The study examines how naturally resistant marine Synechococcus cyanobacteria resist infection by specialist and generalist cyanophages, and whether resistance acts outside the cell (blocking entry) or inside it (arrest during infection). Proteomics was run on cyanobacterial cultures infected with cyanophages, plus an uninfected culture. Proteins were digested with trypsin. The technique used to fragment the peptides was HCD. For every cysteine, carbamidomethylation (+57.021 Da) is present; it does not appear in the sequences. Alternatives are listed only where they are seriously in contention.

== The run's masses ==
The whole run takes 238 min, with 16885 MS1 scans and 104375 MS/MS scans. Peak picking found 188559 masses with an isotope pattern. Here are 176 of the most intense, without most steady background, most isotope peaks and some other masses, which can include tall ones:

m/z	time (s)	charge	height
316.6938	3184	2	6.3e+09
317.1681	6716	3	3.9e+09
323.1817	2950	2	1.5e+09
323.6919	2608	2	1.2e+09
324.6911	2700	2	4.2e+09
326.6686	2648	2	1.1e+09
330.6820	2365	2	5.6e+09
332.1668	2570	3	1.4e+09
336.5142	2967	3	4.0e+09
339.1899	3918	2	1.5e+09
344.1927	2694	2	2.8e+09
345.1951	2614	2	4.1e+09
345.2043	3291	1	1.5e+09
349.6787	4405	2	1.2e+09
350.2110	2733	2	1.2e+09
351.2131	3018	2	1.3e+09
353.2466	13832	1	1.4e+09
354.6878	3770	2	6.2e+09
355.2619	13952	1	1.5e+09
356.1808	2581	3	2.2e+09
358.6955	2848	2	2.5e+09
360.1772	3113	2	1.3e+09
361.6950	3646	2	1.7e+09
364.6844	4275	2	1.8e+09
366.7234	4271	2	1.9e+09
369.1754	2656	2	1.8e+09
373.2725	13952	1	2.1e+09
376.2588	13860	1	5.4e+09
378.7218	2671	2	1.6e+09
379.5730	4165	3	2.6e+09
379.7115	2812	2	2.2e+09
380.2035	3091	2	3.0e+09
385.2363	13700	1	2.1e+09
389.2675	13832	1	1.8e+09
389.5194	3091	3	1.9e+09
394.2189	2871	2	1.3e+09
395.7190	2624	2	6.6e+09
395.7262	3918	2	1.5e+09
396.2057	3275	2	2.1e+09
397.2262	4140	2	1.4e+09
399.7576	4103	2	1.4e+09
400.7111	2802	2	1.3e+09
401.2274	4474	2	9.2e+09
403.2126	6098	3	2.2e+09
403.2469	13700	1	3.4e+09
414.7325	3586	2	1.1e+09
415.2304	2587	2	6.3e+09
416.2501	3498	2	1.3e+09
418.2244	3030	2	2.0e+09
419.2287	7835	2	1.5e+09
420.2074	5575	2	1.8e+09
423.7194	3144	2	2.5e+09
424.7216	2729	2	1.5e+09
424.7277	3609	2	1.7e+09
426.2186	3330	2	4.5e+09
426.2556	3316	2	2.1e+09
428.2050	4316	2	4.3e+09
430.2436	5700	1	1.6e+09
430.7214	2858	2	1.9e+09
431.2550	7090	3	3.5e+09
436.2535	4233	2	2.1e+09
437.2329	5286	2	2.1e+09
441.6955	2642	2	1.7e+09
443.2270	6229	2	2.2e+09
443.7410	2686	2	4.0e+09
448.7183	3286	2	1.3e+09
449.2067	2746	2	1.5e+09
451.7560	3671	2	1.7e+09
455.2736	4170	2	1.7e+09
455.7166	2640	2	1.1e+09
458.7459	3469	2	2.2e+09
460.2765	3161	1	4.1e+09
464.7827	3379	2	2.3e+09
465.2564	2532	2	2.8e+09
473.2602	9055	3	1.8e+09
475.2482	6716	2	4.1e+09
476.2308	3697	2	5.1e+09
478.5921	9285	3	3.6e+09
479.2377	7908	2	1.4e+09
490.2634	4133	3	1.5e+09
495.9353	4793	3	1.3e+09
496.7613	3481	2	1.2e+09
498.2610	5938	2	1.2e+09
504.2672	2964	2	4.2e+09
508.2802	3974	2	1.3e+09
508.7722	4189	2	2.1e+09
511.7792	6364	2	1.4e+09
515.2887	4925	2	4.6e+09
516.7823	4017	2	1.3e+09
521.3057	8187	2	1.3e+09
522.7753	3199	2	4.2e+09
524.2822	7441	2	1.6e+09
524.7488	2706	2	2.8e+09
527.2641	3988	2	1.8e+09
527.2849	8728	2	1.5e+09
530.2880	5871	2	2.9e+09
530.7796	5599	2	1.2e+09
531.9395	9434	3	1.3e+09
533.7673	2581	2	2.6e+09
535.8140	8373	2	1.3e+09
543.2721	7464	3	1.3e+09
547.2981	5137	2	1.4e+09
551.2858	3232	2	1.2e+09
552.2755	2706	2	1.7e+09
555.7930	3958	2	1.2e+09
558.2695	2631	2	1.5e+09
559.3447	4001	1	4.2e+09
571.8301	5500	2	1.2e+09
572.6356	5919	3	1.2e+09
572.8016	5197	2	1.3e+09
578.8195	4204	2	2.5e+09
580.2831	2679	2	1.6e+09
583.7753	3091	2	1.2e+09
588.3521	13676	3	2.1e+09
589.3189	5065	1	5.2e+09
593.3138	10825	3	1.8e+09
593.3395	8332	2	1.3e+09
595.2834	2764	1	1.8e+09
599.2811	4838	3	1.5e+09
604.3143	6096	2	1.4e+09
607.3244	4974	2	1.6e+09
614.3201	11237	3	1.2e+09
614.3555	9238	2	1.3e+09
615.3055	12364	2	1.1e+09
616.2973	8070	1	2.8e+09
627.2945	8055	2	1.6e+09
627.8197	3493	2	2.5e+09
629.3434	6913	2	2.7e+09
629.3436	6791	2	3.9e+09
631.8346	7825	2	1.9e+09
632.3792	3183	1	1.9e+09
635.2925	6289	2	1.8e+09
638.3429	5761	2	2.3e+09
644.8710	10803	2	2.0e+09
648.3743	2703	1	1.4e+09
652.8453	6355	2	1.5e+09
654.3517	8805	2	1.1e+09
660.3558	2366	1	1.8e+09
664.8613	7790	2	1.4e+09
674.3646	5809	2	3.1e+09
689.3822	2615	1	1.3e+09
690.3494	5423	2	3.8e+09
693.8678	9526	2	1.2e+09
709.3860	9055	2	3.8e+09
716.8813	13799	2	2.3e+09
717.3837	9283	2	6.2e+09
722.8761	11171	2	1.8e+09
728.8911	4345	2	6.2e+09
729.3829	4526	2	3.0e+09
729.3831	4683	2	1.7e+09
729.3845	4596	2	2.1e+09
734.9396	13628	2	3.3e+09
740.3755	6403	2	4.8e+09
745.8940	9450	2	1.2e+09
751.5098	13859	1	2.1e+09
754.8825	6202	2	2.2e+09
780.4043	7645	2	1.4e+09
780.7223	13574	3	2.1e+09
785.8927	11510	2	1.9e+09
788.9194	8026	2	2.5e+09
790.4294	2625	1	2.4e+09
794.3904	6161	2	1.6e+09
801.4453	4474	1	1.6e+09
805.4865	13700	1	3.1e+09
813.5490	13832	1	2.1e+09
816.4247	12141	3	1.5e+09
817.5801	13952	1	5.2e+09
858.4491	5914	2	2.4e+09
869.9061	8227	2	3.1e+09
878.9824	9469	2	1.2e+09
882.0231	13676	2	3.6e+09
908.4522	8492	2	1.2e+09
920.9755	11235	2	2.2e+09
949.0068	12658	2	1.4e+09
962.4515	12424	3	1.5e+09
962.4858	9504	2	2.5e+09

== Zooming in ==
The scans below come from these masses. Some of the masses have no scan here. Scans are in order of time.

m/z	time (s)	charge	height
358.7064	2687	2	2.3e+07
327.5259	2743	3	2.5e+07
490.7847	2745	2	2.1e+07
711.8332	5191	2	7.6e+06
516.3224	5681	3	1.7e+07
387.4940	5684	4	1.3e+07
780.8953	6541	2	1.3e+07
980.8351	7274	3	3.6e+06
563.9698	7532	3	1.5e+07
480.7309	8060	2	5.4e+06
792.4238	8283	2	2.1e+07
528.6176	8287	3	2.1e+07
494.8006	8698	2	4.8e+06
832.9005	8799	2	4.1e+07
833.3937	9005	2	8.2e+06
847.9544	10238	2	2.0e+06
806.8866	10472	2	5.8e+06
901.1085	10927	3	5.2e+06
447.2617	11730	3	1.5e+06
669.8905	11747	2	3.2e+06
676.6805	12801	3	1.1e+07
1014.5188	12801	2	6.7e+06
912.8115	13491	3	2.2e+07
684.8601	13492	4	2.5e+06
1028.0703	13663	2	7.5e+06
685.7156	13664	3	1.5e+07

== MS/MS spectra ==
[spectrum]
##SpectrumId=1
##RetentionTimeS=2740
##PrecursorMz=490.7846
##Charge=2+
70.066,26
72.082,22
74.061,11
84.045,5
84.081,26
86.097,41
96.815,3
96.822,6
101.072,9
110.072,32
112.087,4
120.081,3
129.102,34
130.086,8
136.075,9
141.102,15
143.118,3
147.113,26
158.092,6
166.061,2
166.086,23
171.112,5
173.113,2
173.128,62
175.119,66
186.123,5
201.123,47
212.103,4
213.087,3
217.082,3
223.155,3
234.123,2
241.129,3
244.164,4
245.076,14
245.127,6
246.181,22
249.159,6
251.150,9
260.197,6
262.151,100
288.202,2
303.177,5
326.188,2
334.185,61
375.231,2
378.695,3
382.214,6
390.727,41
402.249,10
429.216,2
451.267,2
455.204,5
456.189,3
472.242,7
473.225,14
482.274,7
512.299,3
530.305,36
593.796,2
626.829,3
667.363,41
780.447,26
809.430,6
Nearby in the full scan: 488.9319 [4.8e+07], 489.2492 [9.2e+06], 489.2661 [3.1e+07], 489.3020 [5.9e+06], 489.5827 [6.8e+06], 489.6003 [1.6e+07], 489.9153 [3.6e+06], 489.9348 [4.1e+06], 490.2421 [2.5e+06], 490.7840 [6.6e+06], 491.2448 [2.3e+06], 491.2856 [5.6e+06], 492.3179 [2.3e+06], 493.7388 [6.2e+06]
Hits:
  TVIHQVQR [very high, 99%]
Identified fragments: 72.08 = imm(V), 74.06 = a1, 84.05 = imm(Q-NH3), 86.10 = imm(L/I), 101.07 = imm(Q), 110.07 = imm(H), 112.09 = imm(R-NH3), 158.09 = y1-NH3, 173.13 = a2, 175.12 = y1, 201.12 = b2, 223.16 = int IH-CO, 251.15 = int IH, 303.18 = y2, 334.19 = y5++, 382.21 = y6-NH3++, 390.73 = y6++, 402.25 = y3, 451.27 = b4, 482.27 = parent-NH3++, 530.31 = y4, 667.36 = y5, 780.45 = y6

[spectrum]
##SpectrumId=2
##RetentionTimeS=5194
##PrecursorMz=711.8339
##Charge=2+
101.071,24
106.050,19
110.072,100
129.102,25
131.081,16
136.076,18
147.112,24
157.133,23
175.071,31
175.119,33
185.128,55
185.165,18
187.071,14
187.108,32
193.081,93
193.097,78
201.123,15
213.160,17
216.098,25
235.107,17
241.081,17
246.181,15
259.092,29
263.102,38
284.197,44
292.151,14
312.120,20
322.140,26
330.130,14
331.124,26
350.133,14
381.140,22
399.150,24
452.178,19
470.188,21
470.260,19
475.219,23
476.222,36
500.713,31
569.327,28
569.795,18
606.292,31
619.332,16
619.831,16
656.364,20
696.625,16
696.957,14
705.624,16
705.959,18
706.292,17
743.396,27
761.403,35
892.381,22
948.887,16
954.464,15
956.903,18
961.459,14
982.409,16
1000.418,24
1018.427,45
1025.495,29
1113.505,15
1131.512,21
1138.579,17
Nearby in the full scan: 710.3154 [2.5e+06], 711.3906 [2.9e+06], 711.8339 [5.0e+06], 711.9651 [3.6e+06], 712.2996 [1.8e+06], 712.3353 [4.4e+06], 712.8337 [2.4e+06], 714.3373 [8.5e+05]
Hits:
  EEASASSPTTGLVSS [very high, 99%]
Identified fragments: 106.05 = y1, 175.07 = y2-H2O, 193.08 = y2, 241.08 = b2-H2O, 259.09 = b2, 292.15 = y3, 312.12 = b3-H2O, 330.13 = b3, 399.15 = b4-H2O, 470.19 = b5-H2O, 470.26 = int PTTGL, 569.33 = int PTTGLV, 743.40 = y8-H2O, 761.40 = y8, 1000.42 = b11-H2O, 1018.43 = b11, 1113.51 = b12-H2O, 1131.51 = b12

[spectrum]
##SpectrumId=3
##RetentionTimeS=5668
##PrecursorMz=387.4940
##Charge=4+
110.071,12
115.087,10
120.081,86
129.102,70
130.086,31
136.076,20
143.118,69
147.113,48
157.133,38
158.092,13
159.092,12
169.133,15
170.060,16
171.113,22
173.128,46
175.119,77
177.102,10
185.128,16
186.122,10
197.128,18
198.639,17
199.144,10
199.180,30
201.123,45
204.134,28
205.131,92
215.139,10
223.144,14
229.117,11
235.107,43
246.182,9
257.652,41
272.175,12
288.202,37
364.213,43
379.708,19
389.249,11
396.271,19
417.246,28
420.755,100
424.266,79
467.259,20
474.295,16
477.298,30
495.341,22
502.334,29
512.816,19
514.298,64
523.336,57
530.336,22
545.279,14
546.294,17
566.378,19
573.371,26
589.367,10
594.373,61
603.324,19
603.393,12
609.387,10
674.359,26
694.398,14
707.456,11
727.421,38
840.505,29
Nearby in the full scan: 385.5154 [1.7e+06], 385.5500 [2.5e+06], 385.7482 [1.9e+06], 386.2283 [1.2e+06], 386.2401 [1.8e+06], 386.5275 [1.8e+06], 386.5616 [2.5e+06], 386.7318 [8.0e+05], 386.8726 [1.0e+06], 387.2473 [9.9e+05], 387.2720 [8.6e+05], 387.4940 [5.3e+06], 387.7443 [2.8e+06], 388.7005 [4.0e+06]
Hits:
  ARPVVAIIGRPNVGK [very high, 99%]
Identified fragments: 129.10 = y1-H2O, 130.09 = y1-NH3, 147.11 = y1, 186.12 = y2-H2O, 204.13 = y2, 257.65 = y5++, 364.21 = y7++, 396.27 = a4, 417.25 = y4, 420.76 = y8++, 424.27 = b4, 477.30 = y9++, 495.34 = a5, 512.82 = y10++, 514.30 = y5, 523.34 = b5, 566.38 = a6, 594.37 = b6, 707.46 = b7, 727.42 = y7, 840.51 = y8

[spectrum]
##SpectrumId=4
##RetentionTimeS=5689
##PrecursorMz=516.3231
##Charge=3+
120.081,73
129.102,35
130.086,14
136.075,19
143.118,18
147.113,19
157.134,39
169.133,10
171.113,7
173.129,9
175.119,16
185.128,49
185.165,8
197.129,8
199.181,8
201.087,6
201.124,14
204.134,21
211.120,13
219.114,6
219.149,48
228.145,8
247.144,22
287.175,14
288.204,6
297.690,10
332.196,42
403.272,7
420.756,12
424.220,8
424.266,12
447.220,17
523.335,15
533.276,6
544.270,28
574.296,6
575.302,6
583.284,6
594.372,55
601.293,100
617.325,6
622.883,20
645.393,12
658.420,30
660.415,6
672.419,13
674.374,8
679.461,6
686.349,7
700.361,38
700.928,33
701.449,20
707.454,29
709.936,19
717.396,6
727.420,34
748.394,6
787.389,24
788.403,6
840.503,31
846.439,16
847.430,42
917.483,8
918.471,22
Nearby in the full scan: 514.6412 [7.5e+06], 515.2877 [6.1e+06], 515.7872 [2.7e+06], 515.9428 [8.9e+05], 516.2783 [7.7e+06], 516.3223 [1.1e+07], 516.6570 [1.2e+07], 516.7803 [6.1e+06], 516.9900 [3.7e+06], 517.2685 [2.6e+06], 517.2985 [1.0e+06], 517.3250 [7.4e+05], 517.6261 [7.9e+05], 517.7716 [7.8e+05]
Same neutral mass as scan 3, in a different charge state and at about the same time. Shared peaks include that scan's b5, b6, b7, y1, y2, y7, y8 and y8++.
Hits:
  ARPVVAIIGRPNVGK [very high, 99%]
Identified fragments: 129.10 = y1-H2O, 130.09 = y1-NH3, 147.11 = y1, 204.13 = y2, 211.12 = b2-NH3, 228.15 = b2, 297.69 = b6++, 420.76 = y8++, 424.27 = b4, 523.34 = b5, 594.37 = b6, 622.88 = b12++, 660.42 = y13++, 672.42 = b13++, 679.46 = a7, 700.93 = b14++, 707.45 = b7, 727.42 = y7, 840.50 = y8

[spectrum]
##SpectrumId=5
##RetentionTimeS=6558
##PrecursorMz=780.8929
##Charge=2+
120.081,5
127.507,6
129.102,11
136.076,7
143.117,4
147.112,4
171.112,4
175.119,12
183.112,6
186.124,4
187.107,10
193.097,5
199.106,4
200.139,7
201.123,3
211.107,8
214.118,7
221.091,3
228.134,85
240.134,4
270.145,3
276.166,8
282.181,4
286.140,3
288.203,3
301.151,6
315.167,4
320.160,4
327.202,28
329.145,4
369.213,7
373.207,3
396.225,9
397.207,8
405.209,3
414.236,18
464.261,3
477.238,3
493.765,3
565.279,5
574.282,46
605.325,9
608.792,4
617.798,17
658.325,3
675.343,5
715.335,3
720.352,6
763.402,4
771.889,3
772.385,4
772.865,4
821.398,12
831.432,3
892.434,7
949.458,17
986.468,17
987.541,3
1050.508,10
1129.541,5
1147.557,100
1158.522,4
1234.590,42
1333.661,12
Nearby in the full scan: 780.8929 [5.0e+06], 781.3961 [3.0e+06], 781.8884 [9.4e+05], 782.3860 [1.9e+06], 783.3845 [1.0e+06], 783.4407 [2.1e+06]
Hits:
  LNVSPTGATDSLETR [very high, 99%]
Identified fragments: 171.11 = int PT-CO, 175.12 = y1, 183.11 = int SL-H2O, 186.12 = int NV-CO, 187.11 = int VS, 199.11 = int PT, 200.14 = a2, 201.12 = int SL, 211.11 = b2-NH3, 214.12 = int NV, 228.13 = b2, 276.17 = y2, 286.14 = int SPT, 301.15 = int NVS, 327.20 = b3, 396.23 = b4-H2O, 397.21 = b4-NH3, 405.21 = y3, 414.24 = b4, 565.28 = y11-H2O++, 574.28 = y11++, 605.33 = y5, 608.79 = y12-H2O++, 617.80 = y12++, 658.33 = y13-H2O++, 720.35 = y6, 771.89 = parent-H2O++, 772.39 = parent-NH3++, 821.40 = y7, 892.43 = y8, 949.46 = y9, 1050.51 = y10, 1129.54 = y11-H2O, 1147.56 = y11, 1234.59 = y12, 1333.66 = y13

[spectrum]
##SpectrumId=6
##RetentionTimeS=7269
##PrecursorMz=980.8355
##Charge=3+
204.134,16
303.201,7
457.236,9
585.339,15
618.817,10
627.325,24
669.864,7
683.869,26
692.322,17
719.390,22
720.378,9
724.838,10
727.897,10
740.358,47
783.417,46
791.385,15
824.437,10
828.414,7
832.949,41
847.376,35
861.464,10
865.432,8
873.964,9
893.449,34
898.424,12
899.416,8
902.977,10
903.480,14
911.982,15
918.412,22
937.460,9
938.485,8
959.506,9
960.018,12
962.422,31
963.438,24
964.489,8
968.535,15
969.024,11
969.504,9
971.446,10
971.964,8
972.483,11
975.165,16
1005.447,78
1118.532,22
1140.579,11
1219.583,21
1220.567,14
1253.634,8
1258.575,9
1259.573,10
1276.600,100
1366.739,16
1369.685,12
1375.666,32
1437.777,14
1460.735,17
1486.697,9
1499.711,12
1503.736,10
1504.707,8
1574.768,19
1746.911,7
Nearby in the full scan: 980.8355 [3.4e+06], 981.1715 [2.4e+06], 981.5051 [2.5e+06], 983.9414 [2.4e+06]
Hits:
  KEQAKPIADSNAIAQVGTISAGNDEEVGK [very high, 99%]
Identified fragments: 204.13 = y2, 303.20 = y3, 457.24 = b4, 585.34 = b5, 618.82 = b12-NH3++, 627.33 = b12++, 683.87 = b13++, 719.39 = b14++, 783.42 = b15++, 824.44 = b16-NH3++, 832.95 = b16++, 847.38 = y8, 861.46 = b17++, 902.98 = b18-H2O++, 903.48 = b18-NH3++, 911.98 = b18++, 918.41 = y9, 959.51 = b19-H2O++, 960.02 = b19-NH3++, 968.54 = b19++, 971.96 = y20-NH3++, 975.17 = parent-NH3+++, 1005.45 = y10, 1118.53 = y11, 1219.58 = y12, 1253.63 = b12, 1258.58 = y13-H2O, 1259.57 = y13-NH3, 1276.60 = y13, 1366.74 = b13, 1375.67 = y14, 1437.78 = b14, 1486.70 = y15-NH3, 1503.74 = y15, 1574.77 = y16

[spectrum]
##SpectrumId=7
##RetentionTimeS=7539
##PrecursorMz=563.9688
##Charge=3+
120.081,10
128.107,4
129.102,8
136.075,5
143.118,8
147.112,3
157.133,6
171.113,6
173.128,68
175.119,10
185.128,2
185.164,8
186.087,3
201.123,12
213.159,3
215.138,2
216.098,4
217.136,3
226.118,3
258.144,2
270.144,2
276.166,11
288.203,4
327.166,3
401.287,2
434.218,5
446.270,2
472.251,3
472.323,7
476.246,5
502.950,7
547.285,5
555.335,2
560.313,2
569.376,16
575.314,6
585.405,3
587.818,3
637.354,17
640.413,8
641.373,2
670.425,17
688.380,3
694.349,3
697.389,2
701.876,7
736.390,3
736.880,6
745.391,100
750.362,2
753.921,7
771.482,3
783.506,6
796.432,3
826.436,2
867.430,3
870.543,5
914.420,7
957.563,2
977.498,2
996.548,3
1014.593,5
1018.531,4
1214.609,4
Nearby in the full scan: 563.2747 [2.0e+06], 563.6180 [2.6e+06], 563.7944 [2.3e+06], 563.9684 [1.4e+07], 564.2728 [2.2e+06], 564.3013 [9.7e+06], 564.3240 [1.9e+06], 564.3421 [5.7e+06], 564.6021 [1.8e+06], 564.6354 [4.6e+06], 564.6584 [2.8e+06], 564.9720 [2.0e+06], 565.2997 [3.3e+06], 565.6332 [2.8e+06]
Hits:
  SISEVRPINFAAETR [very high, 99%]
Identified fragments: 120.08 = imm(F), 173.13 = a2, 175.12 = y1, 201.12 = b2, 270.14 = b3-H2O, 276.17 = y2, 472.25 = int SEVR, 476.25 = y4, 547.29 = y5, 587.82 = y10++, 637.35 = y11++, 694.35 = y6, 701.88 = y12++, 736.39 = y13-H2O++, 736.88 = y13-NH3++, 745.39 = y13++, 996.55 = b9, 1018.53 = y9

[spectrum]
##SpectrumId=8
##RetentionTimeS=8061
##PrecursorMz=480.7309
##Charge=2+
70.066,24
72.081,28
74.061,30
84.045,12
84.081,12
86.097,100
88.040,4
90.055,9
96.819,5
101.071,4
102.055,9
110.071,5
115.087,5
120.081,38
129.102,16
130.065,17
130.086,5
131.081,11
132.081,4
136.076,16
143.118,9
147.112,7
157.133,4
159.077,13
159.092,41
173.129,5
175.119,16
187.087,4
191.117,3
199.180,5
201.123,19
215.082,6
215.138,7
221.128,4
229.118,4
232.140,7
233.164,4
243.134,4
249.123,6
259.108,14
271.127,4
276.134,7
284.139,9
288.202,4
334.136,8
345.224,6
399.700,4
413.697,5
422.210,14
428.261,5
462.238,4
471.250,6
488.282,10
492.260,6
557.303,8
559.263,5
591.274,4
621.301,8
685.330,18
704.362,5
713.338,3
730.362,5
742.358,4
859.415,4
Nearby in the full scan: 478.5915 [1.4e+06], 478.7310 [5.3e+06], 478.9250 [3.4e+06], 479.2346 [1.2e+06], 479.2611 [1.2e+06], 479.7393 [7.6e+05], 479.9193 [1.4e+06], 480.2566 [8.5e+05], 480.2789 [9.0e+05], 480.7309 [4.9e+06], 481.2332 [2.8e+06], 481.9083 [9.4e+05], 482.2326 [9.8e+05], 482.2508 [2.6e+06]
Hits:
  TGDKPWWA [very high, 99%]
Identified fragments: 70.07 = imm(P), 74.06 = a1, 84.08 = imm(K-NH3), 88.04 = imm(D), 90.06 = y1, 131.08 = a2, 159.08 = b2, 159.09 = imm(W), 276.13 = y2, 559.26 = y4, 685.33 = b6, 859.42 = y7

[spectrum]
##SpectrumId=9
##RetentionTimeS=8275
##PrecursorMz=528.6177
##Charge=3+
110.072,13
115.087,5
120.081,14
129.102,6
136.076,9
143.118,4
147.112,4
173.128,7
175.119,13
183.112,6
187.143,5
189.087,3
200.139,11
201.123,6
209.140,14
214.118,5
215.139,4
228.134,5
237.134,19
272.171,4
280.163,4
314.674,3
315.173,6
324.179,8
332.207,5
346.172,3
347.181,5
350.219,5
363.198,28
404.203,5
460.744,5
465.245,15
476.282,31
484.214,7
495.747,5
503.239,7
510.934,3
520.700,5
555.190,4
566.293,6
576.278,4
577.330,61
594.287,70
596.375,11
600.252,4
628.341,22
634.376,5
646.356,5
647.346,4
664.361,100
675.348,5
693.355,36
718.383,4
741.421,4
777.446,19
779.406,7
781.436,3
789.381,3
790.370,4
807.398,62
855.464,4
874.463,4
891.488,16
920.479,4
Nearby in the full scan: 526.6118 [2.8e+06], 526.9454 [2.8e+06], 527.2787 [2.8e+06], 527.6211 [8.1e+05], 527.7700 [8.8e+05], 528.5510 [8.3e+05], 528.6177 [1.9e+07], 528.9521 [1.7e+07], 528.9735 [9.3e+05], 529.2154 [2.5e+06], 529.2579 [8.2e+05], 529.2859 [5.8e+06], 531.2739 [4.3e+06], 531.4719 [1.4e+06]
Hits:
  HVLDEVNLSTLSTR [very high, 99%]
Identified fragments: 110.07 = imm(H), 173.13 = int LS-CO, 175.12 = y1, 183.11 = int LS-H2O, 187.14 = int TL-CO, 189.09 = int ST, 200.14 = int NL-CO, 201.12 = int LS, 209.14 = a2, 214.12 = int VN, 215.14 = int TL, 228.13 = int NL, 237.13 = b2, 280.16 = y5-H2O++, 332.21 = b3-H2O, 346.17 = y3-NH3, 347.18 = b6++, 350.22 = b3, 363.20 = y3, 404.20 = b7++, 460.74 = b8++, 465.25 = b4, 476.28 = y4, 495.75 = b9-NH3++, 566.29 = a5, 576.28 = b5-H2O, 577.33 = y5, 594.29 = b5, 646.36 = y6-H2O, 664.36 = y6, 675.35 = b6-H2O, 693.36 = b6, 777.45 = y7, 779.41 = a7, 789.38 = b7-H2O, 790.37 = b7-NH3, 807.40 = b7, 874.46 = y8-NH3, 891.49 = y8, 920.48 = b8

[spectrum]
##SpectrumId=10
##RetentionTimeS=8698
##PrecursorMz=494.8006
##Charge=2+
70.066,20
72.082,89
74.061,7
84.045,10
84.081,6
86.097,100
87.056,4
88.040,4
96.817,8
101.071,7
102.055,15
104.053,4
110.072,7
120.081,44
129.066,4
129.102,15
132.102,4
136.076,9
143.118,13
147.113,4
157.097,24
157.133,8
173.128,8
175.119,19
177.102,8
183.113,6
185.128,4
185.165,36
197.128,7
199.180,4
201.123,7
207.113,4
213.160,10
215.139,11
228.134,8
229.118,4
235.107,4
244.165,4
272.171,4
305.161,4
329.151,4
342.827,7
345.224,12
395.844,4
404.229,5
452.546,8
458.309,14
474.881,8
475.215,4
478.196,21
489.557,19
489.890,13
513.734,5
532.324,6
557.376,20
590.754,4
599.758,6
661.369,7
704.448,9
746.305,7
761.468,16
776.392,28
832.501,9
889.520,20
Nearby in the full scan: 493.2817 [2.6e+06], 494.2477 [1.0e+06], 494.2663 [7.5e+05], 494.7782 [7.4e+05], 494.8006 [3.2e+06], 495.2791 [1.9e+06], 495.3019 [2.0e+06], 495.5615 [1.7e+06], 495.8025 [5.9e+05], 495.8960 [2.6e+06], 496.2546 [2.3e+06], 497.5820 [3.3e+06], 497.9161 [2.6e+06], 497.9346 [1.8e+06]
Hits:
  VGAGFVIGIR [very high, 99%]
Identified fragments: 72.08 = imm(V), 86.10 = imm(L/I), 101.07 = int GA-CO, 120.08 = imm(F), 129.07 = int GA, 129.10 = a2, 157.10 = b2, 175.12 = y1, 185.17 = int VI-CO, 213.16 = int VI, 228.13 = b3, 345.22 = y3, 458.31 = y4, 557.38 = y5, 704.45 = y6, 761.47 = y7, 832.50 = y8, 889.52 = y9

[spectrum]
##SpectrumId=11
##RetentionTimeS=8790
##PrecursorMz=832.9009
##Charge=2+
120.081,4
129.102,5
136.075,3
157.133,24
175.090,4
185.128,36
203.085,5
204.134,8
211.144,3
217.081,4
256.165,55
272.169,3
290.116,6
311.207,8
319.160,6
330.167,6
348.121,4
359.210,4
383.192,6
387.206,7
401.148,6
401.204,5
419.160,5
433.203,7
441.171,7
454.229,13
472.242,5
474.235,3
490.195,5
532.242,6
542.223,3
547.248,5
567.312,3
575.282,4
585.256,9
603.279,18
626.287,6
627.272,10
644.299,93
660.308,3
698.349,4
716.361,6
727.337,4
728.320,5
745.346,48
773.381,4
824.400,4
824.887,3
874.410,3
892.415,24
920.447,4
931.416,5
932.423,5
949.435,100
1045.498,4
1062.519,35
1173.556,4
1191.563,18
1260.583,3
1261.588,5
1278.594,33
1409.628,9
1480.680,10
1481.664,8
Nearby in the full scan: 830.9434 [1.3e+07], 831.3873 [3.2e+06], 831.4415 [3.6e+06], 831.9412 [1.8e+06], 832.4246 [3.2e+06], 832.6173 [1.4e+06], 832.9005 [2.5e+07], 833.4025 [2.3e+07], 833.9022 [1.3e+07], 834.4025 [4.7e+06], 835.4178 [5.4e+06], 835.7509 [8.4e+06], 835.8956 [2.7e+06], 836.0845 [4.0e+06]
Hits:
  AIAMSELGFTPNNDGK [very high, 99%]
Identified fragments: 120.08 = imm(F), 129.10 = y1-H2O, 157.13 = a2, 175.09 = int AM-CO, 185.13 = b2, 203.09 = int AM, 204.13 = y2, 217.08 = int SE, 256.17 = b3, 290.12 = int AMS, 319.16 = y3, 330.17 = int SEL, 348.12 = int MSE, 359.21 = a4, 387.21 = b4, 419.16 = int AMSE, 433.20 = y4, 441.17 = int PNND, 474.24 = b5, 547.25 = y5, 575.28 = a6, 603.28 = b6, 626.29 = y6-H2O, 627.27 = y6-NH3, 644.30 = y6, 698.35 = b7-H2O, 716.36 = b7, 727.34 = y7-H2O, 728.32 = y7-NH3, 745.35 = y7, 773.38 = b8, 874.41 = y8-H2O, 892.42 = y8, 920.45 = b9, 931.42 = y9-H2O, 932.42 = y9-H2O isotope, 949.44 = y9, 1045.50 = y10-NH3, 1062.52 = y10, 1173.56 = y11-H2O, 1191.56 = y11, 1260.58 = y12-H2O, 1261.59 = y12-H2O isotope, 1278.59 = y12, 1409.63 = y13, 1480.68 = y14

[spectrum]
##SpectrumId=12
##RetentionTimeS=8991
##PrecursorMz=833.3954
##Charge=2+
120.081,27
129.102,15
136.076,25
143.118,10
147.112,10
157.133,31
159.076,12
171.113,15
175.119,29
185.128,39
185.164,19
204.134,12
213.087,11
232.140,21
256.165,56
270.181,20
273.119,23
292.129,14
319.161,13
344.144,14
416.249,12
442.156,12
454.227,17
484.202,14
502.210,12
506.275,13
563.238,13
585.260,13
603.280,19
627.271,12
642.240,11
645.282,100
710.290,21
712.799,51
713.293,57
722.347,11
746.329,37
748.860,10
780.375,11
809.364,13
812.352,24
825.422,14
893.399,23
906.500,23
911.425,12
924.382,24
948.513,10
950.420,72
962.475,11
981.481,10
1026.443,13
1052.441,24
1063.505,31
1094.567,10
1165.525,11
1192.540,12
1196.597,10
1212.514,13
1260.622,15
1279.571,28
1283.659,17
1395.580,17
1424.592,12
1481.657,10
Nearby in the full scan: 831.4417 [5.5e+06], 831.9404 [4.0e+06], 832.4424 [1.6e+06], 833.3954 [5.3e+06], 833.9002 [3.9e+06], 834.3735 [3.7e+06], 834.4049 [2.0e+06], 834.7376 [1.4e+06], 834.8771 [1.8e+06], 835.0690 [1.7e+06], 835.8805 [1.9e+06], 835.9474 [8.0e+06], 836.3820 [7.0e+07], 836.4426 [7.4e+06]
Compared with scan 11, this peptide measures about 0.99 Da heavier. Shared peaks include scan 11's b2, b3, b6, y2 and y3. Shifted by that mass: scan 11's y6 to 645.28, y7 to 746.33, y8 to 893.40, y9 to 950.42, y10 to 1063.51.
Hits:
  AIAMSELGFTPNN[+0.9840]DGK [moderate, 70%]
  AIAMSELGFTPN[+0.9840]NDGK [very low, 30%]
Identified fragments under the best match: 120.08 = imm(F), 129.10 = y1-H2O, 143.12 = int LG-CO, 147.11 = y1, 157.13 = a2, 171.11 = int LG, 185.13 = b2, 204.13 = y2, 256.17 = b3, 319.16 = y3, 442.16 = int PNN[+0.9840]D, 603.28 = b6, 627.27 = y6-H2O, 645.28 = y6, 746.33 = y7, 893.40 = y8, 950.42 = y9, 1063.51 = y10, 1192.54 = y11, 1279.57 = y12, 1481.66 = y14

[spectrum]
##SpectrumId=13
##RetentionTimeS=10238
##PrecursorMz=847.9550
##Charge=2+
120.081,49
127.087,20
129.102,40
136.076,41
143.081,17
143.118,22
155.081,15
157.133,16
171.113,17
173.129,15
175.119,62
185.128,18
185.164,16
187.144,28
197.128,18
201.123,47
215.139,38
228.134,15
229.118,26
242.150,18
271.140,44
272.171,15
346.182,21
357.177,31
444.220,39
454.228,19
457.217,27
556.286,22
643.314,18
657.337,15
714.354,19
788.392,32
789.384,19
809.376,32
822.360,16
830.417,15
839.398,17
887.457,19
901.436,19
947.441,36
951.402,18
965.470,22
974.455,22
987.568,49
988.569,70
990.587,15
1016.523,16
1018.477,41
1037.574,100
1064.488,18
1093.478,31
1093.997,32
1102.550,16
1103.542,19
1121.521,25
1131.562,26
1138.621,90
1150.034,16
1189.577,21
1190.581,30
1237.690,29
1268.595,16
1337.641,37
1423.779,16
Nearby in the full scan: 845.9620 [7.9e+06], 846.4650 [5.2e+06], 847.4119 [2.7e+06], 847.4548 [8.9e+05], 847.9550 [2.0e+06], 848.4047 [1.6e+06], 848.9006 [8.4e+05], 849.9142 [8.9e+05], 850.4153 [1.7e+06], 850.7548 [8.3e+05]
Hits:
  AAQWVTPLLAAQPGDR picked at isotope +1 [very high, 99%]
Identified fragments: 143.08 = b2, 175.12 = y1, 271.14 = b3, 444.22 = y4, 457.22 = b4, 556.29 = b5, 643.31 = y6, 657.34 = b6, 714.35 = y7, 1037.57 = y10, 1138.62 = y11, 1237.69 = y12, 1423.78 = y13

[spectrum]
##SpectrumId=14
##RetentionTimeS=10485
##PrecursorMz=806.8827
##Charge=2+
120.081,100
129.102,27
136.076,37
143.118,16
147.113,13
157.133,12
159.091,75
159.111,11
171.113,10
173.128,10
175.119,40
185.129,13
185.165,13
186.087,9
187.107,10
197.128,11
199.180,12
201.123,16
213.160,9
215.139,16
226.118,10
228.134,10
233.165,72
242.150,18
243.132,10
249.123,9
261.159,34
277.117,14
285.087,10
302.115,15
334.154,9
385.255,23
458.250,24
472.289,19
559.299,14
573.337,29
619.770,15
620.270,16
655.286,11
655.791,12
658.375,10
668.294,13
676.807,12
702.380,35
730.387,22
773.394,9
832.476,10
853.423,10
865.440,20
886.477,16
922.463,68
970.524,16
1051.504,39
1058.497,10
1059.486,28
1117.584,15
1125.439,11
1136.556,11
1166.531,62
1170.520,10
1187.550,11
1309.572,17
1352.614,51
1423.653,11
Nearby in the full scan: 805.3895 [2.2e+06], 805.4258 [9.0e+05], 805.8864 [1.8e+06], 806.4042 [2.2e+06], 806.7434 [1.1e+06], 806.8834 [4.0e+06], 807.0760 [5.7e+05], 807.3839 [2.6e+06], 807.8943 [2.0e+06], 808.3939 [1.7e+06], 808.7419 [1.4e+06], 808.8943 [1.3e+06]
Hits:
  LFWDEGYETSPLR [very high, 99%]
Identified fragments: 120.08 = imm(F), 136.08 = imm(Y), 159.09 = imm(W), 175.12 = y1, 233.17 = a2, 261.16 = b2, 302.12 = int WD, 334.15 = int FW, 385.26 = y3, 472.29 = y4, 573.34 = y5, 668.29 = y11-NH3++, 676.81 = y11++, 702.38 = y6, 865.44 = y7, 922.46 = y8, 1051.50 = y9, 1166.53 = y10, 1352.61 = y11

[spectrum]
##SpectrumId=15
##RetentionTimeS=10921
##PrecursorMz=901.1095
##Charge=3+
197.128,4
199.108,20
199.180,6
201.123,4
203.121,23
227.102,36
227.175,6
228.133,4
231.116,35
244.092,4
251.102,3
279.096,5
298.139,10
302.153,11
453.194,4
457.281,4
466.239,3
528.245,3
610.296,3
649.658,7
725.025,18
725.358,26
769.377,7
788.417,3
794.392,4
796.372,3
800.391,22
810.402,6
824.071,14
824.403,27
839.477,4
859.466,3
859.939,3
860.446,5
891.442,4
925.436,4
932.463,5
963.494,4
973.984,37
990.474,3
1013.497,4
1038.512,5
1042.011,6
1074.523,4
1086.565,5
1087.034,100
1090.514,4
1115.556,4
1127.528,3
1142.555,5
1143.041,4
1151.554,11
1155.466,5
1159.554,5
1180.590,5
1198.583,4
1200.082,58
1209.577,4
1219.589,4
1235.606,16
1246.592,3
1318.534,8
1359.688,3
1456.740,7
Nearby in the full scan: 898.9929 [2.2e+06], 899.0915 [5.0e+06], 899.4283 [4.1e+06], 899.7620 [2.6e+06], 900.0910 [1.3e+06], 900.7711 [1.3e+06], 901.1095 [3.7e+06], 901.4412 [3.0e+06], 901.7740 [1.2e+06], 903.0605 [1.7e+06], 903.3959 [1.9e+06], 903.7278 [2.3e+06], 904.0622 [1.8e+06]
Hits:
  VMAPEPEPMVELEREPSALEAYGR picked at isotope +1 [high, 90%]
Identified fragments: 199.11 = int PE-CO, 203.12 = a2, 227.10 = int PE, 231.12 = b2, 298.14 = int APE, 302.15 = b3, 453.19 = int PEPE, 466.24 = y4, 528.25 = b5, 796.37 = b14-NH3++, 800.39 = y21+++, 810.40 = y14++, 824.07 = y22+++, 824.40 = y22+++ isotope, 859.94 = y15++, 860.45 = y15++ isotope, 963.49 = y9, 973.98 = y17++, 1038.51 = y18++, 1074.52 = y10-H2O, 1087.03 = y19++, 1142.56 = y20-H2O++, 1143.04 = y20-NH3++, 1151.55 = y20++, 1200.08 = y21++, 1235.61 = y22++

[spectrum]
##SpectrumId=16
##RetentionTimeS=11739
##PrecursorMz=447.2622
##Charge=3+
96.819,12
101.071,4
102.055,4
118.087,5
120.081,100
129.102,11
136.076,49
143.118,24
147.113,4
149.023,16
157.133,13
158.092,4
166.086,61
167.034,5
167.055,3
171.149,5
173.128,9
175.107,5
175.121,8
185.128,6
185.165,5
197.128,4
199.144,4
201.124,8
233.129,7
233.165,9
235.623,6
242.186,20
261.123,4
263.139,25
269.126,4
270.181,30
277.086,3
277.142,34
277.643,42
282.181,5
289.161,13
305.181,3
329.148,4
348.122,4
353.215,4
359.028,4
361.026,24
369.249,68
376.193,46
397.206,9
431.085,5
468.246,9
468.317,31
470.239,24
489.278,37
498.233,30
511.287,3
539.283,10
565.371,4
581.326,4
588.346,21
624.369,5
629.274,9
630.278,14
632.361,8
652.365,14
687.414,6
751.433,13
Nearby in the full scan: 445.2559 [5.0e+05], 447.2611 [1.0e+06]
Hits:
  APLADAIVVLSGGR picked at isotope +1 [very high, 99%]
Identified fragments: 158.09 = y1-NH3, 175.12 = y1, 282.18 = b3, 289.16 = y3, 353.22 = b4, 376.19 = y4, 468.25 = b5, 489.28 = y5, 511.29 = a6, 539.28 = b6, 588.35 = y6, 624.37 = a7, 652.37 = b7, 687.41 = y7, 751.43 = b8

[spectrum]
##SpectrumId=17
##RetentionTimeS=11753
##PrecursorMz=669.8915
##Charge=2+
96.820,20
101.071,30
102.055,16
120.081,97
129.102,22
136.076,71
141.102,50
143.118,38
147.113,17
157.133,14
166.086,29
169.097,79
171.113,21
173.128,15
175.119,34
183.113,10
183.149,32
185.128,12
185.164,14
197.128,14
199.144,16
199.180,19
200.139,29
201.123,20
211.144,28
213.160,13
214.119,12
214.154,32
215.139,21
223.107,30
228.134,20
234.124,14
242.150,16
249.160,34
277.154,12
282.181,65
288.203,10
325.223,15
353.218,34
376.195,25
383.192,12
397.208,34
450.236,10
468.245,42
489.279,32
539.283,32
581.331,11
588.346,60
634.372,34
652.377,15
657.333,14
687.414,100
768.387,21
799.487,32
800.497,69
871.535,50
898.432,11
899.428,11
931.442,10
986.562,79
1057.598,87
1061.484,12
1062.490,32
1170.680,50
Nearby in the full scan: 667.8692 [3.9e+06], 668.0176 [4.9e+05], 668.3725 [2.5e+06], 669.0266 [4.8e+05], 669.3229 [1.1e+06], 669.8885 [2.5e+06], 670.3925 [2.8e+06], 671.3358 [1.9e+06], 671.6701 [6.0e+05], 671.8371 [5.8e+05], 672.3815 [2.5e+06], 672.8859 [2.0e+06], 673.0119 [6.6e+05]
Hits:
  APLADAIVVLSGGR [very high, 99%]
Identified fragments: 141.10 = a2, 157.13 = int LA-CO, 169.10 = b2, 173.13 = int LS-CO, 175.12 = y1, 183.11 = int LS-H2O, 183.15 = int PL-CO, 185.13 = int LA, 185.16 = int IV-CO, 199.14 = int VV, 201.12 = int LS, 211.14 = int PL, 213.16 = int IV, 282.18 = b3, 325.22 = a4, 353.22 = b4, 376.20 = y4, 397.21 = int PLAD, 450.24 = b5-H2O, 468.25 = b5, 489.28 = y5, 539.28 = b6, 581.33 = int PLADAI, 588.35 = y6, 634.37 = y13++, 687.41 = y7, 800.50 = y8, 871.54 = y9, 986.56 = y10, 1057.60 = y11, 1170.68 = y12

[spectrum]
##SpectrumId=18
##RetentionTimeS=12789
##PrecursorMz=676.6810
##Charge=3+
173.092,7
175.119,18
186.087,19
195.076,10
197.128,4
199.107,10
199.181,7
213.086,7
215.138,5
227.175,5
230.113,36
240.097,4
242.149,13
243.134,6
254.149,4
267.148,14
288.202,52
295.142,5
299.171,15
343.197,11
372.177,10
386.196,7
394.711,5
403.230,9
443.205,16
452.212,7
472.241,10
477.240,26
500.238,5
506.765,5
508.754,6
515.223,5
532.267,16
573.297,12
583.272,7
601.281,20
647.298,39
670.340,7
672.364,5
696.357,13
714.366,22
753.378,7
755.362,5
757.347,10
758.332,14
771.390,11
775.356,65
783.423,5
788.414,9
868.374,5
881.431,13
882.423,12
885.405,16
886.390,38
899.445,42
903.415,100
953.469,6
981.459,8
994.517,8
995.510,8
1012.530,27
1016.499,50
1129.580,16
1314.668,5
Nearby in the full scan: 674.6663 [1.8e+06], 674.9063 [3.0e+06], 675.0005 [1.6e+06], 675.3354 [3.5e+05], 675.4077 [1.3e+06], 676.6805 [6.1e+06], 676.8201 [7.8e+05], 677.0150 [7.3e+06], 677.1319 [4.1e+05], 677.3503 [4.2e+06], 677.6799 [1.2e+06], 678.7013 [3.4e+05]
Hits:
  TQLEELGQLLQQDEDLR [very high, 99%]
Identified fragments: 175.12 = y1, 186.09 = int GQ, 199.18 = int LL-CO, 213.09 = b2-NH3, 215.14 = int LE-CO, 227.18 = int LL, 230.11 = b2, 242.15 = int QL, 243.13 = int LE, 288.20 = y2, 299.17 = int LGQ, 343.20 = b3, 372.18 = int LEE, 403.23 = y3, 443.21 = y7-H2O++, 452.21 = y7++, 472.24 = b4, 500.24 = y8-NH3++, 508.75 = y8++, 532.27 = y4, 583.27 = b5-H2O, 601.28 = b5, 647.30 = y5, 696.36 = b6-H2O, 714.37 = b6, 753.38 = b7-H2O, 757.35 = y6-H2O, 758.33 = y6-NH3, 771.39 = b7, 775.36 = y6, 881.43 = b8-H2O, 882.42 = b8-NH3, 885.41 = y7-H2O, 886.39 = y7-NH3, 899.45 = b8, 903.42 = y7, 994.52 = b9-H2O, 995.51 = b9-NH3, 1012.53 = b9, 1016.50 = y8, 1129.58 = y9, 1314.67 = y11

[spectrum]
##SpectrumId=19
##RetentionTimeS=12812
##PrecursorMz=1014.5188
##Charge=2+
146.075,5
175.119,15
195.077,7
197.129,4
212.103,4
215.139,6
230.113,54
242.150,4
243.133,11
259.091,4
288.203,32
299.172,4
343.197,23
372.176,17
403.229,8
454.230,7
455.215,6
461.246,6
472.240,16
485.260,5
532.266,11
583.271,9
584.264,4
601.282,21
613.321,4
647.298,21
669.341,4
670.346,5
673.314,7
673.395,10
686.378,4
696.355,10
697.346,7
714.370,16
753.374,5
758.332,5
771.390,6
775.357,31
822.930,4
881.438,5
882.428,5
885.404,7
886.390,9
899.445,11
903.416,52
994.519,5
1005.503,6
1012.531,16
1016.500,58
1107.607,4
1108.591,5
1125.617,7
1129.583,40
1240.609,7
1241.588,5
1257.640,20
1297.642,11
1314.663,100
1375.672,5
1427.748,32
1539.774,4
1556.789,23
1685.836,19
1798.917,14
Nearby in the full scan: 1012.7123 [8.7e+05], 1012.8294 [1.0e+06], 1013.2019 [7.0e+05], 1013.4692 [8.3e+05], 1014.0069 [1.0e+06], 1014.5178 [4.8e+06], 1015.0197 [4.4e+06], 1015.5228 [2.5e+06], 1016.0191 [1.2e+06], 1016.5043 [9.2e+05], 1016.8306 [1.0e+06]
Same neutral mass as scan 18, at another charge and at about the same time. Shared peaks include scan 18's y3, y4, y5, y6, y7, y8, y9 and y11.
Hits:
  TQLEELGQLLQQDEDLR [very high, 99%]
Identified fragments: 175.12 = y1, 212.10 = b2-H2O, 215.14 = int LE-CO, 230.11 = b2, 242.15 = int QL, 243.13 = int LE, 259.09 = int EE, 288.20 = y2, 299.17 = int LGQ, 343.20 = b3, 372.18 = int LEE, 403.23 = y3, 454.23 = b4-H2O, 455.22 = b4-NH3, 472.24 = b4, 485.26 = int LEEL, 532.27 = y4, 583.27 = b5-H2O, 601.28 = b5, 647.30 = y5, 696.36 = b6-H2O, 697.35 = b6-NH3, 714.37 = b6, 753.37 = b7-H2O, 758.33 = y6-NH3, 771.39 = b7, 775.36 = y6, 881.44 = b8-H2O, 882.43 = b8-NH3, 885.40 = y7-H2O, 886.39 = y7-NH3, 899.45 = b8, 903.42 = y7, 994.52 = b9-H2O, 1005.50 = parent-H2O++, 1012.53 = b9, 1016.50 = y8, 1107.61 = b10-H2O, 1108.59 = b10-NH3, 1125.62 = b10, 1129.58 = y9, 1240.61 = y10-NH3, 1257.64 = y10, 1297.64 = y11-NH3, 1314.66 = y11, 1427.75 = y12, 1539.77 = y13-NH3, 1556.79 = y13, 1685.84 = y14, 1798.92 = y15

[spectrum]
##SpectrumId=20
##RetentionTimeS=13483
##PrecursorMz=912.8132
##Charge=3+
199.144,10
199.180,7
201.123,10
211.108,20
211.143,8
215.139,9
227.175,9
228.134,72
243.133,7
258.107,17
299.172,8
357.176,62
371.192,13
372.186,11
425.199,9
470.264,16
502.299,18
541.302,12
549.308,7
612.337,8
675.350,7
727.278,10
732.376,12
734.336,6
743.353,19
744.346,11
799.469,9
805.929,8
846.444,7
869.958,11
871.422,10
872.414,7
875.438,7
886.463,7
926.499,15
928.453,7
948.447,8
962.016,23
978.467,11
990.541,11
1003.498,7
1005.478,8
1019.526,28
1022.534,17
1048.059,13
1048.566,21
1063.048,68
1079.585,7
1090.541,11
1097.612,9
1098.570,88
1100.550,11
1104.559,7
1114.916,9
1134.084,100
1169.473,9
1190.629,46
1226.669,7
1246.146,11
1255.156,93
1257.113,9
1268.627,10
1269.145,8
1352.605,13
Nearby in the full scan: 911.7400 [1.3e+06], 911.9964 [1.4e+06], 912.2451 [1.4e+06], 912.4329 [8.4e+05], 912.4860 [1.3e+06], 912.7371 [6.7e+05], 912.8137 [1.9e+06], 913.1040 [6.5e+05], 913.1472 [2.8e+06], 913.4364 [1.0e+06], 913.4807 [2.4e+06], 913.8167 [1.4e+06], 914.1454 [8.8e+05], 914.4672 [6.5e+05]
Hits:
  VQELAASDALQLVEGDLRNPDVLDR [very high, 99%]
Identified fragments: 211.11 = b2-NH3, 215.14 = int EL-CO, 228.13 = b2, 243.13 = int EL, 258.11 = int QE, 357.18 = b3, 371.19 = int QEL, 470.26 = b4, 502.30 = y4, 541.30 = b5, 549.31 = y9++, 612.34 = b6, 805.93 = y14++, 869.96 = y15++, 926.50 = y16++, 962.02 = y17++, 1019.53 = y18++, 1063.05 = y19++, 1079.59 = y9-H2O, 1097.61 = y9, 1098.57 = y20++, 1134.08 = y21++, 1190.63 = y22++, 1246.15 = y23-H2O++, 1255.16 = y23++

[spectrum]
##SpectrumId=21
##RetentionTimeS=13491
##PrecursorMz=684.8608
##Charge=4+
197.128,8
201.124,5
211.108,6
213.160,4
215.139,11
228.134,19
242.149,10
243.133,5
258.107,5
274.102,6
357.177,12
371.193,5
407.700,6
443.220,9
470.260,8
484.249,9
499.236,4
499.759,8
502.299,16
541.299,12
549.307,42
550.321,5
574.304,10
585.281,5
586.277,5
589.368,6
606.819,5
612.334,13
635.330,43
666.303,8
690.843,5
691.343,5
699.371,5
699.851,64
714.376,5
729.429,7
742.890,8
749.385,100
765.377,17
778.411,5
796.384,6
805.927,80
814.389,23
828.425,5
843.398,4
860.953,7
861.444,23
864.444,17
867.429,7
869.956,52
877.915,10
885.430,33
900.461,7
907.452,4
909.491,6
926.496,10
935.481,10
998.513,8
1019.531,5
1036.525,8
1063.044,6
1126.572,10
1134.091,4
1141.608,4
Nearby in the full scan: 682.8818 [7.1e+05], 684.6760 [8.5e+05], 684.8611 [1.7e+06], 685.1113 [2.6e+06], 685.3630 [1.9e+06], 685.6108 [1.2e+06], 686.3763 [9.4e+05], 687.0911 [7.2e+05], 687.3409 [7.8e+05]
Same neutral mass as scan 20, in a different charge state and at about the same time. Shared peaks include scan 20's y4, y9++, y14++, y15++, y16++, y18++, y19++ and y21++.
Hits:
  VQELAASDALQLVEGDLRNPDVLDR [very high, 99%]
Identified fragments: 211.11 = b2-NH3, 213.16 = int LV, 215.14 = int EL-CO, 228.13 = b2, 242.15 = int LQ, 243.13 = int EL, 258.11 = int QE, 274.10 = int ASD, 357.18 = b3, 371.19 = int QEL, 470.26 = b4, 484.25 = y8-NH3++, 502.30 = y4, 541.30 = b5, 549.31 = y9++, 606.82 = y10++, 612.33 = b6, 635.33 = y11++, 690.84 = y12-H2O++, 691.34 = y12-NH3++, 699.37 = b7, 699.85 = y12++, 714.38 = y6, 749.39 = y13++, 796.38 = b8-H2O, 805.93 = y14++, 814.39 = b8, 828.43 = y7, 860.95 = y15-H2O++, 861.44 = y15-NH3++, 869.96 = y15++, 885.43 = b9, 926.50 = y16++, 998.51 = b10, 1019.53 = y18++, 1063.04 = y19++, 1126.57 = b11, 1134.09 = y21++
Apparently also in the isolation window: VGQQAPDFTATAVVDQEFK, 3+, precursor 684.34. Ions: 765.38 = y6, 843.40 = b8, 864.44 = y7, 935.48 = y8, 1036.53 = y9

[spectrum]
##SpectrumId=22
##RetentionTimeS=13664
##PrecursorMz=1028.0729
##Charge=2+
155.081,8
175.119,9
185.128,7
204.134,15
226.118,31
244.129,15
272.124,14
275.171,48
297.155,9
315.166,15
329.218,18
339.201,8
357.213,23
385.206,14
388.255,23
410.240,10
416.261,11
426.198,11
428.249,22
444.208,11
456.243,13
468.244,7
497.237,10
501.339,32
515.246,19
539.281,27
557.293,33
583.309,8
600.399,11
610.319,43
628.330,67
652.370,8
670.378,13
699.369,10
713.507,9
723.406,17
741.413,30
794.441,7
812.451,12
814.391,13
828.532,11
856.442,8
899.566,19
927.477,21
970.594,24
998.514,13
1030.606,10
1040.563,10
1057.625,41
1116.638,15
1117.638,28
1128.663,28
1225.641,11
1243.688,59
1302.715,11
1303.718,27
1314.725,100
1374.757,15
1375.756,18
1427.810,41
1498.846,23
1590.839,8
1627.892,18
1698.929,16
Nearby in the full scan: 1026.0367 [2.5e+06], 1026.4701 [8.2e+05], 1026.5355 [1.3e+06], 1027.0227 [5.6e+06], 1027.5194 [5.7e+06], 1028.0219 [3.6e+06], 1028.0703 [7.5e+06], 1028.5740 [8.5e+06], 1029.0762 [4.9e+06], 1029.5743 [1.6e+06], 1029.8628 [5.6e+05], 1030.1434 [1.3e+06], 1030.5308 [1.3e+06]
Hits:
  ATAIAEAIADASAADLVLIAGK [very high, 99%]
Identified fragments: 155.08 = b2-H2O, 185.13 = int AI, 204.13 = y2, 226.12 = b3-H2O, 244.13 = b3, 272.12 = int AEA, 275.17 = y3, 329.22 = a4, 339.20 = b4-H2O, 357.21 = b4, 385.21 = int AIAE, 388.26 = y4, 410.24 = b5-H2O, 428.25 = b5, 501.34 = y5, 539.28 = b6-H2O, 557.29 = b6, 610.32 = b7-H2O, 628.33 = b7, 723.41 = b8-H2O, 741.41 = b8, 794.44 = b9-H2O, 812.45 = b9, 927.48 = b10, 970.59 = y10, 998.51 = b11, 1057.63 = y11, 1128.66 = y12, 1243.69 = y13, 1314.73 = y14, 1427.81 = y15, 1498.85 = y16, 1627.89 = y17, 1698.93 = y18

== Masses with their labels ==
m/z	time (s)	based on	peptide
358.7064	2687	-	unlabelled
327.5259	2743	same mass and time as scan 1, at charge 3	TVIHQVQR
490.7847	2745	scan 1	TVIHQVQR
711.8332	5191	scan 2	EEASASSPTTGLVSS
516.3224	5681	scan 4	ARPVVAIIGRPNVGK
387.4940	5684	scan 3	ARPVVAIIGRPNVGK
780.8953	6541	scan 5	LNVSPTGATDSLETR
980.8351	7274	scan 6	KEQAKPIADSNAIAQVGTISAGNDEEVGK
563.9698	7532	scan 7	SISEVRPINFAAETR
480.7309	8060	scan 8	TGDKPWWA
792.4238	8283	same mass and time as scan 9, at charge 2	HVLDEVNLSTLSTR
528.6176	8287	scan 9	HVLDEVNLSTLSTR
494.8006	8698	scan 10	VGAGFVIGIR
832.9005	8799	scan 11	AIAMSELGFTPNNDGK
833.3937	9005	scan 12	AIAMSELGFTPNN[+0.9840]DGK (site uncertain)
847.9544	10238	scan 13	AAQWVTPLLAAQPGDR picked at isotope +1
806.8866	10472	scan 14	LFWDEGYETSPLR
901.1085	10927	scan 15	VMAPEPEPMVELEREPSALEAYGR picked at isotope +1
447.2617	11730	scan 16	APLADAIVVLSGGR picked at isotope +1
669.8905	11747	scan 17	APLADAIVVLSGGR
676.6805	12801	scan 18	TQLEELGQLLQQDEDLR
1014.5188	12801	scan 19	TQLEELGQLLQQDEDLR
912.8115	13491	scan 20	VQELAASDALQLVEGDLRNPDVLDR
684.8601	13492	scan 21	VQELAASDALQLVEGDLRNPDVLDR
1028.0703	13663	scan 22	ATAIAEAIADASAADLVLIAGK
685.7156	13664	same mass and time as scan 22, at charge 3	ATAIAEAIADASAADLVLIAGK